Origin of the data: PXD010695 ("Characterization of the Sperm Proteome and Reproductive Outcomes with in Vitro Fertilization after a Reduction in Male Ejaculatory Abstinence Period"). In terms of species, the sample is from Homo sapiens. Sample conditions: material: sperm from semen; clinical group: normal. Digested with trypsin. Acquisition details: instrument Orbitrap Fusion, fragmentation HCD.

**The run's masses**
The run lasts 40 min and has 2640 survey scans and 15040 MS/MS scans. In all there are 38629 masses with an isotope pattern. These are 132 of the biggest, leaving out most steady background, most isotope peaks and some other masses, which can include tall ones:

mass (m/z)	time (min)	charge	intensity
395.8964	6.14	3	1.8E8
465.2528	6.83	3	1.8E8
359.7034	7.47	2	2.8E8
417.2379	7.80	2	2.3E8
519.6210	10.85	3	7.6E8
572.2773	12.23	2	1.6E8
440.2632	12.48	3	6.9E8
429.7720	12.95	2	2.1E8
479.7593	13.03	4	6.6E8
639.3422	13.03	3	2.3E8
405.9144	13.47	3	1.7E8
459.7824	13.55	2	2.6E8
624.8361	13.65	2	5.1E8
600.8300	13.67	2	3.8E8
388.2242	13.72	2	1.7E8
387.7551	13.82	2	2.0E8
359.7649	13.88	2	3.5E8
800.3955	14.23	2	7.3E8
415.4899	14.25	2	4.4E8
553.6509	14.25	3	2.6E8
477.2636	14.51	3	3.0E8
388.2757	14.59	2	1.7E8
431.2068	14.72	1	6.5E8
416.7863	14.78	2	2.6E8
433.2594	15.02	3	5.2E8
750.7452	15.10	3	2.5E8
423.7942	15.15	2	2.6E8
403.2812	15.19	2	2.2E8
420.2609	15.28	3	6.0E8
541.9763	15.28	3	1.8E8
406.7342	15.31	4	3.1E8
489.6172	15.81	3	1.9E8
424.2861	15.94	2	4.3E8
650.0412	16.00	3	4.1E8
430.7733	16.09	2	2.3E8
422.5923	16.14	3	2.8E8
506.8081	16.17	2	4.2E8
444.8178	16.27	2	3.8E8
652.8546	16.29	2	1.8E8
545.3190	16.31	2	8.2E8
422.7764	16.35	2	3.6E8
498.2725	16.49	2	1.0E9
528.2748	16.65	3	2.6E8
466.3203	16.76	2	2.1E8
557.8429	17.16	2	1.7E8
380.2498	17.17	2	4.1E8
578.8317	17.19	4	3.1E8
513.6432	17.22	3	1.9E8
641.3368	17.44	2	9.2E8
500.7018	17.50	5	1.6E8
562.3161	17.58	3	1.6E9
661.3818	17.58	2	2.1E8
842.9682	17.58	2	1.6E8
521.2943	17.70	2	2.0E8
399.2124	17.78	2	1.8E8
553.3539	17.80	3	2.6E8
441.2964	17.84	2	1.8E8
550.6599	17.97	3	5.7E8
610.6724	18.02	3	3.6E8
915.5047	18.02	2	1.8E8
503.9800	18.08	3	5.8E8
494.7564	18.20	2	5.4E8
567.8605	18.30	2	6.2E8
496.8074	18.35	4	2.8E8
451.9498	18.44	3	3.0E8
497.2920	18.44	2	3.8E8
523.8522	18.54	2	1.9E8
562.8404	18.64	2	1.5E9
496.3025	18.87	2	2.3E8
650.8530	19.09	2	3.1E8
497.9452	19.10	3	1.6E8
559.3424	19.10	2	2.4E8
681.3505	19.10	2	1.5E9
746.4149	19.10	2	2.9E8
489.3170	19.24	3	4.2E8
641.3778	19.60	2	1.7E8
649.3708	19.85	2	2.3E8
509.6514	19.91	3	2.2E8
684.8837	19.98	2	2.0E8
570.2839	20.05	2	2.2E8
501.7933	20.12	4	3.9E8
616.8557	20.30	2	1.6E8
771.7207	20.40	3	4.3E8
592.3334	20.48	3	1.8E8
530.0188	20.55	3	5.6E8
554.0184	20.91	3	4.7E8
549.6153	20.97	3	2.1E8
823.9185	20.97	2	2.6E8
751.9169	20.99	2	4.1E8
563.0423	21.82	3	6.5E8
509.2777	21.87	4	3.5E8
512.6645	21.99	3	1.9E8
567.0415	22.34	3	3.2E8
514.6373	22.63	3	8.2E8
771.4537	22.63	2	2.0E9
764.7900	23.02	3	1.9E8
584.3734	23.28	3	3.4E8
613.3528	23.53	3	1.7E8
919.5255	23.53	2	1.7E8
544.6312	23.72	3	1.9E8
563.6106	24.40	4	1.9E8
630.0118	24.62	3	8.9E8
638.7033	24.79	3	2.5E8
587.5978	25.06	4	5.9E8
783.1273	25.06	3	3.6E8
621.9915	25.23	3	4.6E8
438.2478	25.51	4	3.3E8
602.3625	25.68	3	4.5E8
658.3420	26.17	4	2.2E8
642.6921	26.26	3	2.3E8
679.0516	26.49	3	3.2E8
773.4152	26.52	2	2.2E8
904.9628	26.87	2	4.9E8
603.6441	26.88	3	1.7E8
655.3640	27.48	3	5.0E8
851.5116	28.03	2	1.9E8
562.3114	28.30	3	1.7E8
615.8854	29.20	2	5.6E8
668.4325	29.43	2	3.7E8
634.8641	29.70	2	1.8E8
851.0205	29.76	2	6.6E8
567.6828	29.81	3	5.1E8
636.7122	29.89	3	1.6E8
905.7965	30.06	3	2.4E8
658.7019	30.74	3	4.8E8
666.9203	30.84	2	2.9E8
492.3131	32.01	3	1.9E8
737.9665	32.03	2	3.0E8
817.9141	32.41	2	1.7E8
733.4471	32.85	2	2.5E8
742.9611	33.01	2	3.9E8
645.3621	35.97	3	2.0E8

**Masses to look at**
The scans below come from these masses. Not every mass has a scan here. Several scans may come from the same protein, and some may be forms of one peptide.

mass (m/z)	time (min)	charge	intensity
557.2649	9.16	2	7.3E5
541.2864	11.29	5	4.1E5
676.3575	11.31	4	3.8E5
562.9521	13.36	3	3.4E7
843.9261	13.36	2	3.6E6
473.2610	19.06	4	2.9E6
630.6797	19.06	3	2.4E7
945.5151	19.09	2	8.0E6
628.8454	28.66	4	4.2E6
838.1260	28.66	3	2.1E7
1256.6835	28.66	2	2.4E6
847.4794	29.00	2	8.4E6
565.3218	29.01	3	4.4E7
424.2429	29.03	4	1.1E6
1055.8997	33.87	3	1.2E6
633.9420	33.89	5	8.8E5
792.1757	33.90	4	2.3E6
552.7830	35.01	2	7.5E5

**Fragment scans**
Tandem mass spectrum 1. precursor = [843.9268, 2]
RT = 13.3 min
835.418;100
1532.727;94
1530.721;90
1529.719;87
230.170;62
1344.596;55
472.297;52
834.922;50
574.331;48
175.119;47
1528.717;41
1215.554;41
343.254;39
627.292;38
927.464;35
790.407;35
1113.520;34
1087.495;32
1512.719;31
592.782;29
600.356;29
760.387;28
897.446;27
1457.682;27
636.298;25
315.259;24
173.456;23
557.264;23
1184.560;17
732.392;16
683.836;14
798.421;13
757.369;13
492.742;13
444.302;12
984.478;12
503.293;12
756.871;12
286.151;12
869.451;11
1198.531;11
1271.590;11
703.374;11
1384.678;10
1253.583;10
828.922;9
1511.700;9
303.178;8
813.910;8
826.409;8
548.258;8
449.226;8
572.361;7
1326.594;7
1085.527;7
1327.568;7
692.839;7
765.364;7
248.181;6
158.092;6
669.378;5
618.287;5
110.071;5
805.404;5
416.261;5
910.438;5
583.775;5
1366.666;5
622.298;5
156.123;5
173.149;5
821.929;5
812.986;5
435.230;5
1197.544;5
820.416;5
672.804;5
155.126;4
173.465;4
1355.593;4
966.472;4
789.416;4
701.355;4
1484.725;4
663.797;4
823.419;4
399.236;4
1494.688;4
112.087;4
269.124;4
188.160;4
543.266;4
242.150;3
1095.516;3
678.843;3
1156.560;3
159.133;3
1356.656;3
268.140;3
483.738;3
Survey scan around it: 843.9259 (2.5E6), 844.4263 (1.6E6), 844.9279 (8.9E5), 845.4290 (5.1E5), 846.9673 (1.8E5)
Call: [TMT6plex]-LEQC[Carbamidomethyl]HSEASLQR
Reliability: confident
Fragment annotation: y1 (175.12) | y2 (303.18) | y3 (416.26) | y4 (503.29) | y5 (574.33) | y6 (703.37) | y7 (790.41) | y8 (927.46) | y9 (1087.50) | y10 (1215.55) | y11 (1344.60) | y11^2 (672.80) | b1 (343.25) | b2 (472.30) | b3 (600.36) | b4 (760.39) | b5 (897.45) | b6 (984.48) | b6^2 (492.74) | b7 (1113.52) | b7^2 (557.26) | b8 (1184.56) | b8^2 (592.78) | b9 (1271.59) | b9^2 (636.30) | b10 (1384.68) | b10^2 (692.84) | b11 (1512.72) | b11^2 (756.87) | y1-17 (158.09) | y2-17 (286.15) | y3-17 (399.24) | y8-17 (910.44) | y10-18 (1197.54) | y10-17 (1198.53) | y11-18 (1326.59) | y11-17 (1327.57) | y11-18^2 (663.80) | b6-18 (966.47) | b6-18^2 (483.74) | b7-18 (1095.52) | b7-18^2 (548.26) | b8-18^2 (583.78) | b9-18 (1253.58) | b9-18^2 (627.29) | b10-18 (1366.67) | b10-18^2 (683.84) | a1 (315.26) | a2 (444.30) | a3 (572.36) | a4 (732.39) | a5 (869.45) | a7 (1085.53) | a8 (1156.56) | parent-18^2 (834.92) | parent-17^2 (835.42) | LQ internal (242.15) | immonium H (110.07) | immonium R-17 (112.09) | cleaved tag (230.17) | b11^2 isotope (757.37)

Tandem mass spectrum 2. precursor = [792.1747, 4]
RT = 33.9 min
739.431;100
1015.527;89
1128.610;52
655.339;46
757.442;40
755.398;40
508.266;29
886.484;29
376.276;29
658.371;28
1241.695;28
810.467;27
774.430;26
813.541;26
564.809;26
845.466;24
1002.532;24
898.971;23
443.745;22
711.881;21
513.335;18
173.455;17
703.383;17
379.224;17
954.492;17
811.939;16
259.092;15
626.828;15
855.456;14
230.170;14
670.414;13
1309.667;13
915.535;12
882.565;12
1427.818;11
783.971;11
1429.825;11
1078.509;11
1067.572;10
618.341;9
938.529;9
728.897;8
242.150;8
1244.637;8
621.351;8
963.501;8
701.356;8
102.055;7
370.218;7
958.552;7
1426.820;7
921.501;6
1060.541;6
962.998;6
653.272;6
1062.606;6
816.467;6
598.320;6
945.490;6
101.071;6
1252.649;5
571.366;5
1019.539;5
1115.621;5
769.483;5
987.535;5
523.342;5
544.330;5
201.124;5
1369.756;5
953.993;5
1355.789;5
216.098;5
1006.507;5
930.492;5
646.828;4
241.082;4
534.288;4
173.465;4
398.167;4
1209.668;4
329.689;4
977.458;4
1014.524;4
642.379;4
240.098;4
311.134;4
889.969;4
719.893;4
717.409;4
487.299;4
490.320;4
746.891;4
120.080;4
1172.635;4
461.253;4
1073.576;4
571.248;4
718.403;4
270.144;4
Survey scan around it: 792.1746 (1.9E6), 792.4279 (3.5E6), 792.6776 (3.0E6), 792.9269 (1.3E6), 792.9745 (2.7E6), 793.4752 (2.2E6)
Call: [TMT6plex]-LSNNVEELLQSSLSLGGQEQAPEHK[TMT6plex]
Reliability: confident
Fragment annotation: y1 (376.28) | y2 (513.34) | y3 (642.38) | y4 (739.43) | y4^2 (370.22) | y5 (810.47) | y6 (938.53) | y7 (1067.57) | y7^2 (534.29) | y8^2 (598.32) | y9 (1252.65) | y9^2 (626.83) | y10 (1309.67) | y10^2 (655.34) | y11^2 (711.88) | y12^2 (755.40) | y13^2 (811.94) | y14^2 (855.46) | y15^2 (898.97) | y16^2 (963.00) | y17^2 (1019.54) | b3 (544.33) | b4 (658.37) | b5 (757.44) | b6 (886.48) | b7 (1015.53) | b8 (1128.61) | b9 (1241.70) | b10 (1369.76) | y6-17 (921.50) | y6-17^2 (461.25) | y10-17^2 (646.83) | y12-17^2 (746.89) | y15-18^2 (889.97) | y16-18^2 (953.99) | y16-17^2 (954.49) | a7 (987.54) | SL internal (201.12) | QS internal (216.10) | EE-18 internal (241.08) | LQ internal (242.15) | EE internal (259.09) | immonium Q (101.07) | immonium E (102.06) | cleaved tag (230.17) | y16^2 isotope (963.50)
Likely also present: [TMT6plex]-GTSLDLVFFK[TMT6plex], 2+, precursor 792.98. Ions: y2 (523.34) | y3 (670.41) | b5 (703.38) | y4 (769.48) | b6 (816.47) | y5 (882.57) | b7 (915.54) | b8 (1062.61) | b9 (1209.67)

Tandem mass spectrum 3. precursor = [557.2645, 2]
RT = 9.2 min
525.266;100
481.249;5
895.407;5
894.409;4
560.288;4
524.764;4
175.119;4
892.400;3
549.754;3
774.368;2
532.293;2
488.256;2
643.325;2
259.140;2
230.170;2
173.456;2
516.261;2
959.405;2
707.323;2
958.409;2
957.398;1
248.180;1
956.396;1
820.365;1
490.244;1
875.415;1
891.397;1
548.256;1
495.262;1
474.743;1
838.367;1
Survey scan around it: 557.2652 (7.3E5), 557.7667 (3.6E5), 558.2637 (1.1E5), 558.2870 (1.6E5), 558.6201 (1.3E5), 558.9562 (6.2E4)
Call: [TMT6plex]-GSGEM[Oxidation]MTR
Reliability: fairly confident
Fragment annotation: y1 (175.12) | b4 (560.29) | b5 (707.32) | b6 (838.37) | y2-17 (259.14) | y4-64 (490.24) | b5-64 (643.33) | b6-64 (774.37) | b6-18 (820.37) | b7-64 (875.42) | a4 (532.29) | parent-64^2 (525.27) | parent-18^2 (548.26) | cleaved tag (230.17)

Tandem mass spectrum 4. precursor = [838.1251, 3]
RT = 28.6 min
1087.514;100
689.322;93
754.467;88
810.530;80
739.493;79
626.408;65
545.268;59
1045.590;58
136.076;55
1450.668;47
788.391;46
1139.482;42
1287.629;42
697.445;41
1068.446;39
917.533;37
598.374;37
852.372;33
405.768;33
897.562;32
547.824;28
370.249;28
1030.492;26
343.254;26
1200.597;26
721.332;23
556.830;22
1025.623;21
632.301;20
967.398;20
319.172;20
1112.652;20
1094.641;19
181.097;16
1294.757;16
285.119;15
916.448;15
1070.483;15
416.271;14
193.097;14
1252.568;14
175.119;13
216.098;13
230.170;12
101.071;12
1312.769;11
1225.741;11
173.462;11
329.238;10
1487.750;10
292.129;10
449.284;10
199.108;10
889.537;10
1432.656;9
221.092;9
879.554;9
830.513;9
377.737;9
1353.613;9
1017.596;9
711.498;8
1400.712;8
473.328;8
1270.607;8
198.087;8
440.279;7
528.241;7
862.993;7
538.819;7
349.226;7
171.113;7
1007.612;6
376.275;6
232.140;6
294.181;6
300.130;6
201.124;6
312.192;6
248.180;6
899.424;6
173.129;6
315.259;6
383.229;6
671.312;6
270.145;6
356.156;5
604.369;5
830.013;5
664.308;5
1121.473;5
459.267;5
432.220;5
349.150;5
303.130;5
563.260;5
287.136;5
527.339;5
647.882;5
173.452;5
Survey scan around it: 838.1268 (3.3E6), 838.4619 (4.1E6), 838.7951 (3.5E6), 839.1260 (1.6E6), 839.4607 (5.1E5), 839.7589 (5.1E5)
Call: [TMT6plex]-VSPLLASQSLSIGNQVGSPESGR
Reliability: confident
Fragment annotation: y1 (175.12) | y2 (232.14) | y3 (319.17) | y5 (545.27) | y6 (632.30) | y7 (689.32) | y8 (788.39) | y9 (916.45) | y10 (1030.49) | y11 (1087.51) | y12 (1200.60) | y13 (1287.63) | y14 (1400.71) | y15 (1487.75) | b1 (329.24) | b2 (416.27) | b4 (626.41) | b5 (739.49) | b6 (810.53) | b7 (897.56) | b8 (1025.62) | b9 (1112.65) | b10 (1225.74) | b11 (1312.77) | y4-17^2 (216.10) | y5-17 (528.24) | y7-18 (671.31) | y9-17 (899.42) | y11-17 (1070.48) | y13-17 (1270.61) | b7-18 (879.55) | b8-18 (1007.61) | b9-18 (1094.64) | b11-18 (1294.76) | a5 (711.50) | IG internal (171.11) | SL-28 internal (173.13) | SL internal (201.12) | SQS-18 internal (285.12) | ASQ internal (287.14) | GNQ internal (300.13) | SQS internal (303.13) | immonium Q (101.07) | cleaved tag (230.17)

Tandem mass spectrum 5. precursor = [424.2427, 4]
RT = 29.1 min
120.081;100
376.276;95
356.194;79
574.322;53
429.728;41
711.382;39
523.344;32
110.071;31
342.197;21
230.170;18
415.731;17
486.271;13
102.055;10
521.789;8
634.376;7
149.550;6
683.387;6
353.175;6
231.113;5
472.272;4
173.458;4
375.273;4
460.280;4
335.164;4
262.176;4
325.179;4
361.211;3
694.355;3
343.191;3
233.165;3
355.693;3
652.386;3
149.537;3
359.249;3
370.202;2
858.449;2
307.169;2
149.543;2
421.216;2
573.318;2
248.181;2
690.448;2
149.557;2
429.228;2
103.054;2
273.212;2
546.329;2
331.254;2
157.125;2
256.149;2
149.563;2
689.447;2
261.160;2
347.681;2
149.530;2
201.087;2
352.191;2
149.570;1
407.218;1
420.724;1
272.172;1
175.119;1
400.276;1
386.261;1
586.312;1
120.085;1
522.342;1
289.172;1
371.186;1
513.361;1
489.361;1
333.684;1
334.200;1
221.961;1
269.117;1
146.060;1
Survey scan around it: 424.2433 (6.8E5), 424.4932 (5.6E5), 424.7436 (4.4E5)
Call: [TMT6plex]-MVNHFIAEFK[TMT6plex]
Reliability: confident
Fragment annotation: y1 (376.28) | y2 (523.34) | y2^2 (262.18) | y3 (652.39) | b1 (361.21) | b2 (460.28) | b3 (574.32) | b4 (711.38) | b4^2 (356.19) | b5 (858.45) | b5^2 (429.73) | b6^2 (486.27) | b7^2 (521.79) | b8^2 (586.31) | y1-17 (359.25) | y3-18 (634.38) | b4-17 (694.36) | b4-17^2 (347.68) | b5-18^2 (420.72) | b5-17^2 (421.22) | a3 (546.33) | a4 (683.39) | AE internal (201.09) | FI-28 internal (233.17) | FI internal (261.16) | immonium E (102.06) | immonium H (110.07) | immonium F (120.08) | cleaved tag (230.17)

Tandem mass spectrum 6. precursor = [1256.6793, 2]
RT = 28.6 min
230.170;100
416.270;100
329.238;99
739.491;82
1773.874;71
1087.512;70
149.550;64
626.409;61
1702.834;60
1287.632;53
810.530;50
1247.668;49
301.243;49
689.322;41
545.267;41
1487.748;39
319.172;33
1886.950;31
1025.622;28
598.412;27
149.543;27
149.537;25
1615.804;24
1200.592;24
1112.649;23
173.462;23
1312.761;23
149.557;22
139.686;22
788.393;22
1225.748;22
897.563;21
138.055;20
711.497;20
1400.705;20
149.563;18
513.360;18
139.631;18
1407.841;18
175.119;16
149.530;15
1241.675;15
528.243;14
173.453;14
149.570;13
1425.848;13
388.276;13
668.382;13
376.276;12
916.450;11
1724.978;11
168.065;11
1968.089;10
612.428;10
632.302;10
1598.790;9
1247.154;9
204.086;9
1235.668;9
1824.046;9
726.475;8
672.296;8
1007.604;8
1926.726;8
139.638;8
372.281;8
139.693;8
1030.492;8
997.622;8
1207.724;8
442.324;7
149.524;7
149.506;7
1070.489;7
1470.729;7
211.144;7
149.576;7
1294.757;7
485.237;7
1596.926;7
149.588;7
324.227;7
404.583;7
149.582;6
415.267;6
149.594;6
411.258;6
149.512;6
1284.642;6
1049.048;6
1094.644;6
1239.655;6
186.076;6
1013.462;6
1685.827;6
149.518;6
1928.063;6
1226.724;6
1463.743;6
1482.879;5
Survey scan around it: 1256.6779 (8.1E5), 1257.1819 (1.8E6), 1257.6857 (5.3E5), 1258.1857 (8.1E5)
The same neutral mass as scan 4, at another charge and at about the same time. The peaks in common include that scan's y8, y9, y10, y11, y12, y13, y14 and y15.
Call: [TMT6plex]-VSPLLASQSLSIGNQVGSPESGR
Reliability: confident
Fragment annotation: y1 (175.12) | y3 (319.17) | y5 (545.27) | y6 (632.30) | y7 (689.32) | y8 (788.39) | y9 (916.45) | y10 (1030.49) | y11 (1087.51) | y12 (1200.59) | y13 (1287.63) | y14 (1400.71) | y15 (1487.75) | y16 (1615.80) | y17 (1702.83) | y18 (1773.87) | y19 (1886.95) | y21^2 (1049.05) | b1 (329.24) | b2 (416.27) | b4 (626.41) | b5 (739.49) | b6 (810.53) | b7 (897.56) | b8 (1025.62) | b9 (1112.65) | b10 (1225.75) | b11 (1312.76) | b12 (1425.85) | b13 (1482.88) | b14 (1596.93) | b15 (1724.98) | b16 (1824.05) | b18 (1968.09) | y5-17 (528.24) | y7-17 (672.30) | y10-17 (1013.46) | y11-17 (1070.49) | y15-17 (1470.73) | y16-17 (1598.79) | y17-17 (1685.83) | b8-18 (1007.60) | b9-18 (1094.64) | b10-18 (1207.72) | b11-18 (1294.76) | b12-18 (1407.84) | a1 (301.24) | a2 (388.28) | a4 (598.41) | a5 (711.50) | a8 (997.62) | parent-18^2 (1247.67) | PL internal (211.14) | PLL internal (324.23) | SPLL internal (411.26) | cleaved tag (230.17)

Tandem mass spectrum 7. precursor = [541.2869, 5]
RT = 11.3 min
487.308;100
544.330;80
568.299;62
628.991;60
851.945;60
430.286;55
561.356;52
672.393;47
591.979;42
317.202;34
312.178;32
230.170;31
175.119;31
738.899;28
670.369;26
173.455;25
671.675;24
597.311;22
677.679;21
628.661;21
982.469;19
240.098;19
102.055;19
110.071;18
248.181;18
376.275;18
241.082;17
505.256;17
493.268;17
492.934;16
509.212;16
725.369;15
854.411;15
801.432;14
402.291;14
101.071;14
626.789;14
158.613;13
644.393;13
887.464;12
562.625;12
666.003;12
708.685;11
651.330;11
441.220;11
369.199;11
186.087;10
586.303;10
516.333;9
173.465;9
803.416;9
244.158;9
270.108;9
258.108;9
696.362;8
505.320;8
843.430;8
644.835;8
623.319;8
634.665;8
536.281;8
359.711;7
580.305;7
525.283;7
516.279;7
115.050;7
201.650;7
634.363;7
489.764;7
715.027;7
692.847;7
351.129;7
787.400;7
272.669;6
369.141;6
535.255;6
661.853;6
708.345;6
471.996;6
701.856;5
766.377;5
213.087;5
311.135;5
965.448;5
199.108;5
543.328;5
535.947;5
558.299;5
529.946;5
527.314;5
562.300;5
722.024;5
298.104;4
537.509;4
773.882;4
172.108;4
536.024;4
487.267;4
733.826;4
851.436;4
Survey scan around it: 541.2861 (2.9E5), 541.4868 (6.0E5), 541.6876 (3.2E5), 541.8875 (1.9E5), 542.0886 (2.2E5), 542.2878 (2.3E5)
Call: [TMT6plex]-SLGGQEQAPEHK[TMT6plex]QEQGVEHR
Reliability: confident
Fragment annotation: y1 (175.12) | y2 (312.18) | y3 (441.22) | y5 (597.31) | y6 (725.37) | y7 (854.41) | y8 (982.47) | y9^2 (670.37) | y10^2 (738.90) | y10^3 (492.93) | y11^2 (803.42) | y11^3 (535.95) | y12^2 (851.95) | y12^3 (568.30) | y13^2 (887.46) | y13^3 (591.98) | y14^3 (634.67) | y15^3 (677.68) | b1 (317.20) | b2 (430.29) | b3 (487.31) | b4 (544.33) | b5 (672.39) | b6 (801.43) | b19^3 (843.43) | y6-17 (708.35) | y8-17 (965.45) | y9-17^2 (661.85) | a2 (402.29) | a4 (516.33) | a5 (644.39) | GG internal (115.05) | GQ internal (186.09) | QE-18 internal (240.10) | QE internal (258.11) | immonium Q (101.07) | immonium E (102.06) | immonium H (110.07) | cleaved tag (230.17) | y10^3 isotope (493.27) | y11^3 isotope (536.28)

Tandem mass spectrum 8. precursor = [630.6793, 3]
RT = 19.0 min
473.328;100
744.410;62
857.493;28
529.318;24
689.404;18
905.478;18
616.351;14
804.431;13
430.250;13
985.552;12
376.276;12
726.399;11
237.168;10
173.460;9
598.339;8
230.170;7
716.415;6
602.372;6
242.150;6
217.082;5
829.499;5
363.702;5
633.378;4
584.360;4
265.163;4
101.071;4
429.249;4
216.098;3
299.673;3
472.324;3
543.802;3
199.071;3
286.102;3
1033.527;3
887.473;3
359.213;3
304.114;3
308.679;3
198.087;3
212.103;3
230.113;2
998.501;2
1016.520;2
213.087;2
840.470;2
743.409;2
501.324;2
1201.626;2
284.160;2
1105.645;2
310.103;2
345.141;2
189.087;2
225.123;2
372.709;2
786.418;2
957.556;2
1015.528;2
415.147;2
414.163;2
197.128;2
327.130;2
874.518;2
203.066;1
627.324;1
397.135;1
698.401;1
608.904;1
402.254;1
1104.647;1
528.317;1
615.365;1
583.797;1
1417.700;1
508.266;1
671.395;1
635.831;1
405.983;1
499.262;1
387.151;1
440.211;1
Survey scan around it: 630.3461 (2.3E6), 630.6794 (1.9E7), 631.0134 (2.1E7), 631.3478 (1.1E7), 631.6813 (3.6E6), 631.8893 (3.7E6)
Call: [TMT6plex]-EAVSQLQTDSEPK[TMT6plex]
Reliability: confident
Fragment annotation: y1 (376.28) | y2 (473.33) | y2^2 (237.17) | y3 (602.37) | y4 (689.40) | y5 (804.43) | y6 (905.48) | y7 (1033.53) | b1 (359.21) | b2 (430.25) | b3 (529.32) | b4 (616.35) | b5 (744.41) | b6 (857.49) | b7 (985.55) | b9 (1201.63) | b11 (1417.70) | y3-18 (584.36) | y4-18 (671.40) | y5-18 (786.42) | y6-18 (887.47) | y7-18 (1015.53) | y7-18^2 (508.27) | b4-18 (598.34) | b5-18 (726.40) | b6-17 (840.47) | a2 (402.25) | a3 (501.32) | a5 (716.42) | a6 (829.50) | a7 (957.56) | TD-28 internal (189.09) | SQ-18 internal (198.09) | TD-18 internal (199.07) | DS internal (203.07) | QT-18 internal (212.10) | SQ internal (216.10) | TD internal (217.08) | QT internal (230.11) | QL internal (242.15) | TDS-18 internal (286.10) | TDS internal (304.11) | QTD-18 internal (327.13) | QTD internal (345.14) | immonium Q (101.07) | cleaved tag (230.17)

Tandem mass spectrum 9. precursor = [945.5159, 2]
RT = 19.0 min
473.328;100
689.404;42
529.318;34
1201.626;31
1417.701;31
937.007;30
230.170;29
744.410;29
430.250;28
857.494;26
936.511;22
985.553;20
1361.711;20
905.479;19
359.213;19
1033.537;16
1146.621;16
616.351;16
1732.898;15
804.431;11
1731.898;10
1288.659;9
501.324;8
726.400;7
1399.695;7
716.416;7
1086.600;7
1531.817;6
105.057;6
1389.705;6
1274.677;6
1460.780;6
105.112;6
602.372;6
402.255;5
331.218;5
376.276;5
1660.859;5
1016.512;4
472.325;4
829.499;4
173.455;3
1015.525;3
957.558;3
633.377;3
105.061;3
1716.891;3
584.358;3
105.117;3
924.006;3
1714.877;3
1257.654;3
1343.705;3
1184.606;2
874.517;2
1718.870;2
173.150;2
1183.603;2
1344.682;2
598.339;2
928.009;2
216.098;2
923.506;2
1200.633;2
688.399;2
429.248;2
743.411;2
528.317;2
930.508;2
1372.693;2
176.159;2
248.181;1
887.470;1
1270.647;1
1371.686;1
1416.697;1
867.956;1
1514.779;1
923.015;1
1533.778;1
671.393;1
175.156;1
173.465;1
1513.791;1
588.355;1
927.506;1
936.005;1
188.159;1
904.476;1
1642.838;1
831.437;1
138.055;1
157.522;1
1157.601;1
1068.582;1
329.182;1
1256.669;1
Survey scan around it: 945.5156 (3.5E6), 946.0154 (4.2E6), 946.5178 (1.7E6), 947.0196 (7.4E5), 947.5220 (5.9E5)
The same neutral mass as scan 8, at another charge and at about the same time. The peaks in common include scan 8's b11, y1, y2, y3, y4, y5, y6 and y7.
Call: [TMT6plex]-EAVSQLQTDSEPK[TMT6plex]
Reliability: confident
Fragment annotation: y1 (376.28) | y2 (473.33) | y3 (602.37) | y4 (689.40) | y5 (804.43) | y6 (905.48) | y7 (1033.54) | y8 (1146.62) | y9 (1274.68) | y10 (1361.71) | y11 (1460.78) | y12 (1531.82) | b1 (359.21) | b2 (430.25) | b3 (529.32) | b4 (616.35) | b5 (744.41) | b6 (857.49) | b7 (985.55) | b8 (1086.60) | b9 (1201.63) | b10 (1288.66) | b11 (1417.70) | y3-18 (584.36) | y4-18 (671.39) | y6-18 (887.47) | y7-18 (1015.53) | y7-17 (1016.51) | y9-18 (1256.67) | y9-17 (1257.65) | y10-18 (1343.71) | y10-17 (1344.68) | b4-18 (598.34) | b5-18 (726.40) | b8-18 (1068.58) | b9-17 (1184.61) | b10-18 (1270.65) | b11-18 (1399.70) | a1 (331.22) | a2 (402.26) | a3 (501.32) | a4 (588.36) | a5 (716.42) | a6 (829.50) | a7 (957.56) | a11 (1389.71) | parent-18^2 (936.51) | parent-17^2 (937.01) | SQ internal (216.10) | SQL internal (329.18) | cleaved tag (230.17)

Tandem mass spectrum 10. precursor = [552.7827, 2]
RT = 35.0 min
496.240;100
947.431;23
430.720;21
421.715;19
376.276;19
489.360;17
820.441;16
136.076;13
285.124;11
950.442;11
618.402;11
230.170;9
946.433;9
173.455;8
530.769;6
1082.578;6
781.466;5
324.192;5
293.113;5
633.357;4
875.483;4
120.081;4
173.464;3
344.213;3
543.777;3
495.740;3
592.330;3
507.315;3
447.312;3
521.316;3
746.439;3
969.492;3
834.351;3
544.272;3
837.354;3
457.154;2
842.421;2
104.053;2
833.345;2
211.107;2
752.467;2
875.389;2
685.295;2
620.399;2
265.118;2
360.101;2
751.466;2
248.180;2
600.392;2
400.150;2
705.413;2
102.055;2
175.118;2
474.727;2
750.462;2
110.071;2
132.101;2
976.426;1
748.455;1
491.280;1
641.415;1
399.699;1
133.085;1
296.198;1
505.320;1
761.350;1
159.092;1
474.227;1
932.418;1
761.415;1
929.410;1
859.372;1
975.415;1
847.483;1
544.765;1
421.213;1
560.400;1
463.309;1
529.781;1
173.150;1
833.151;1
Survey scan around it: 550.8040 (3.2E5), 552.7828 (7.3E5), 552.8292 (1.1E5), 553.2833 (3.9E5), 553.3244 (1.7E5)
Call: [TMT6plex]-NFTLDMI and a sodium ion in place of a proton (+21.982 Da), position not fixed by the fragments
Reliability: tentative
Fragment annotation: y1 (132.10) | y3 (400.15) | y6 (761.35) | b1 (344.21) | b2 (491.28) | b3 (592.33) | b4 (705.41) | b5 (842.42) | parent-18^2 (543.78) | parent-17^2 (544.27) | immonium M (104.05) | immonium F (120.08) | cleaved tag (230.17)

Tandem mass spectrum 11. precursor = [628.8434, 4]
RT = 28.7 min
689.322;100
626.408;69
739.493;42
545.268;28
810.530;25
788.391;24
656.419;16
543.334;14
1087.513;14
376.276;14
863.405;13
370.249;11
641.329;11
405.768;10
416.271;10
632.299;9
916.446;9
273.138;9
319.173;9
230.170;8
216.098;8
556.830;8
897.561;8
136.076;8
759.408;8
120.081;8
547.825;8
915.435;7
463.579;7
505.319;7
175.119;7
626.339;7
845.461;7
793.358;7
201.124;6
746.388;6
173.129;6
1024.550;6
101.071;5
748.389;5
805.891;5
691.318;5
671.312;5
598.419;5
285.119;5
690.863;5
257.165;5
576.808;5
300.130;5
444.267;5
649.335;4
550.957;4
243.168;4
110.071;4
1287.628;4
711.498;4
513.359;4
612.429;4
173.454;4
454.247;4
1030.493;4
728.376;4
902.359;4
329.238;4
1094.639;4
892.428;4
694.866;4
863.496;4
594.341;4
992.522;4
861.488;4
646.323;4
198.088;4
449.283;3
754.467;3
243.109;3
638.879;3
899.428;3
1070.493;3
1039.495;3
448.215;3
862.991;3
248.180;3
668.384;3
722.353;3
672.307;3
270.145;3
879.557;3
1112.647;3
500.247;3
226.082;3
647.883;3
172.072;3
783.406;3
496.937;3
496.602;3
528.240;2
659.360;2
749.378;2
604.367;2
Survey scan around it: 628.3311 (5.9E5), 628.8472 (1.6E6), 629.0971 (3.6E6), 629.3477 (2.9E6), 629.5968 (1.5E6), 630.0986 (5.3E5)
Same neutral mass as scan 6, at another charge and at about the same time. Shared peaks include that scan's y5, y6, y7, y8, y9, y10, y11 and y13.
Call: [TMT6plex]-VSPLLASQSLSIGNQVGSPESGR
Reliability: confident
Fragment annotation: y1 (175.12) | y3 (319.17) | y4 (448.22) | y5 (545.27) | y5^2 (273.14) | y6 (632.30) | y7 (689.32) | y8 (788.39) | y9 (916.45) | y10 (1030.49) | y11 (1087.51) | y13 (1287.63) | b1 (329.24) | b2 (416.27) | b4 (626.41) | b5 (739.49) | b6 (810.53) | b7 (897.56) | b9 (1112.65) | y4-17^2 (216.10) | y5-17 (528.24) | y7-18 (671.31) | y9-17 (899.43) | y11-17 (1070.49) | b7-18 (879.56) | b9-18 (1094.64) | a5 (711.50) | GN internal (172.07) | SL-28 internal (173.13) | SL internal (201.12) | NQ internal (243.11) | GNQ internal (300.13) | immonium Q (101.07) | cleaved tag (230.17)

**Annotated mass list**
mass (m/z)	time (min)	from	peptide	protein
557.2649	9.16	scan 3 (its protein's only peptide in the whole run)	[TMT6plex]-GSGEM[Oxidation]MTR	OPA1 (rests on one peptide)
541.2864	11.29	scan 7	[TMT6plex]-SLGGQEQAPEHK[TMT6plex]QEQGVEHR	ACRBP
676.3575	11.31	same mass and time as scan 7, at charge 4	[TMT6plex]-SLGGQEQAPEHK[TMT6plex]QEQGVEHR	ACRBP
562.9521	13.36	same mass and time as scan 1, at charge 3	[TMT6plex]-LEQC[Carbamidomethyl]HSEASLQR	ACRBP
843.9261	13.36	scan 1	[TMT6plex]-LEQC[Carbamidomethyl]HSEASLQR	ACRBP
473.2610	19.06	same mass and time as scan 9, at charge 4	[TMT6plex]-EAVSQLQTDSEPK[TMT6plex]	ACRBP
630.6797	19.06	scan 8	[TMT6plex]-EAVSQLQTDSEPK[TMT6plex]	ACRBP
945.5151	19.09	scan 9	[TMT6plex]-EAVSQLQTDSEPK[TMT6plex]	ACRBP
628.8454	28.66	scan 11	[TMT6plex]-VSPLLASQSLSIGNQVGSPESGR	ACRBP
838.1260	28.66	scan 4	[TMT6plex]-VSPLLASQSLSIGNQVGSPESGR	ACRBP
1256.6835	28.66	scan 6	[TMT6plex]-VSPLLASQSLSIGNQVGSPESGR	ACRBP
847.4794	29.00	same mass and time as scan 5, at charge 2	[TMT6plex]-MVNHFIAEFK[TMT6plex]	HSPA8
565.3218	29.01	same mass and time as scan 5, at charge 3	[TMT6plex]-MVNHFIAEFK[TMT6plex]	HSPA8
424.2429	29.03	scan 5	[TMT6plex]-MVNHFIAEFK[TMT6plex]	HSPA8
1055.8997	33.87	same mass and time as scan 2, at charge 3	[TMT6plex]-LSNNVEELLQSSLSLGGQEQAPEHK[TMT6plex]	ACRBP
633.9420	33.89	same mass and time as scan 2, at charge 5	[TMT6plex]-LSNNVEELLQSSLSLGGQEQAPEHK[TMT6plex]	ACRBP
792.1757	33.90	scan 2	[TMT6plex]-LSNNVEELLQSSLSLGGQEQAPEHK[TMT6plex]	ACRBP
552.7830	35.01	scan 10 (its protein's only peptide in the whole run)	[TMT6plex]-NFTLDMI with a sodium ion in place of a proton (+21.982 Da) (unlocalised) (only a guess)	RO60, if the peptide is right (rests on one peptide)

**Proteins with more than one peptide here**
- Scans 1, 2, 4, 6, 7, 8, 9 and 11: 5 peptides of Acrosin-binding protein (ACRBP, Q8NEB7). These scans cover residues 172-204, 243-255, 382-393 and 405-427 of its 543 residues.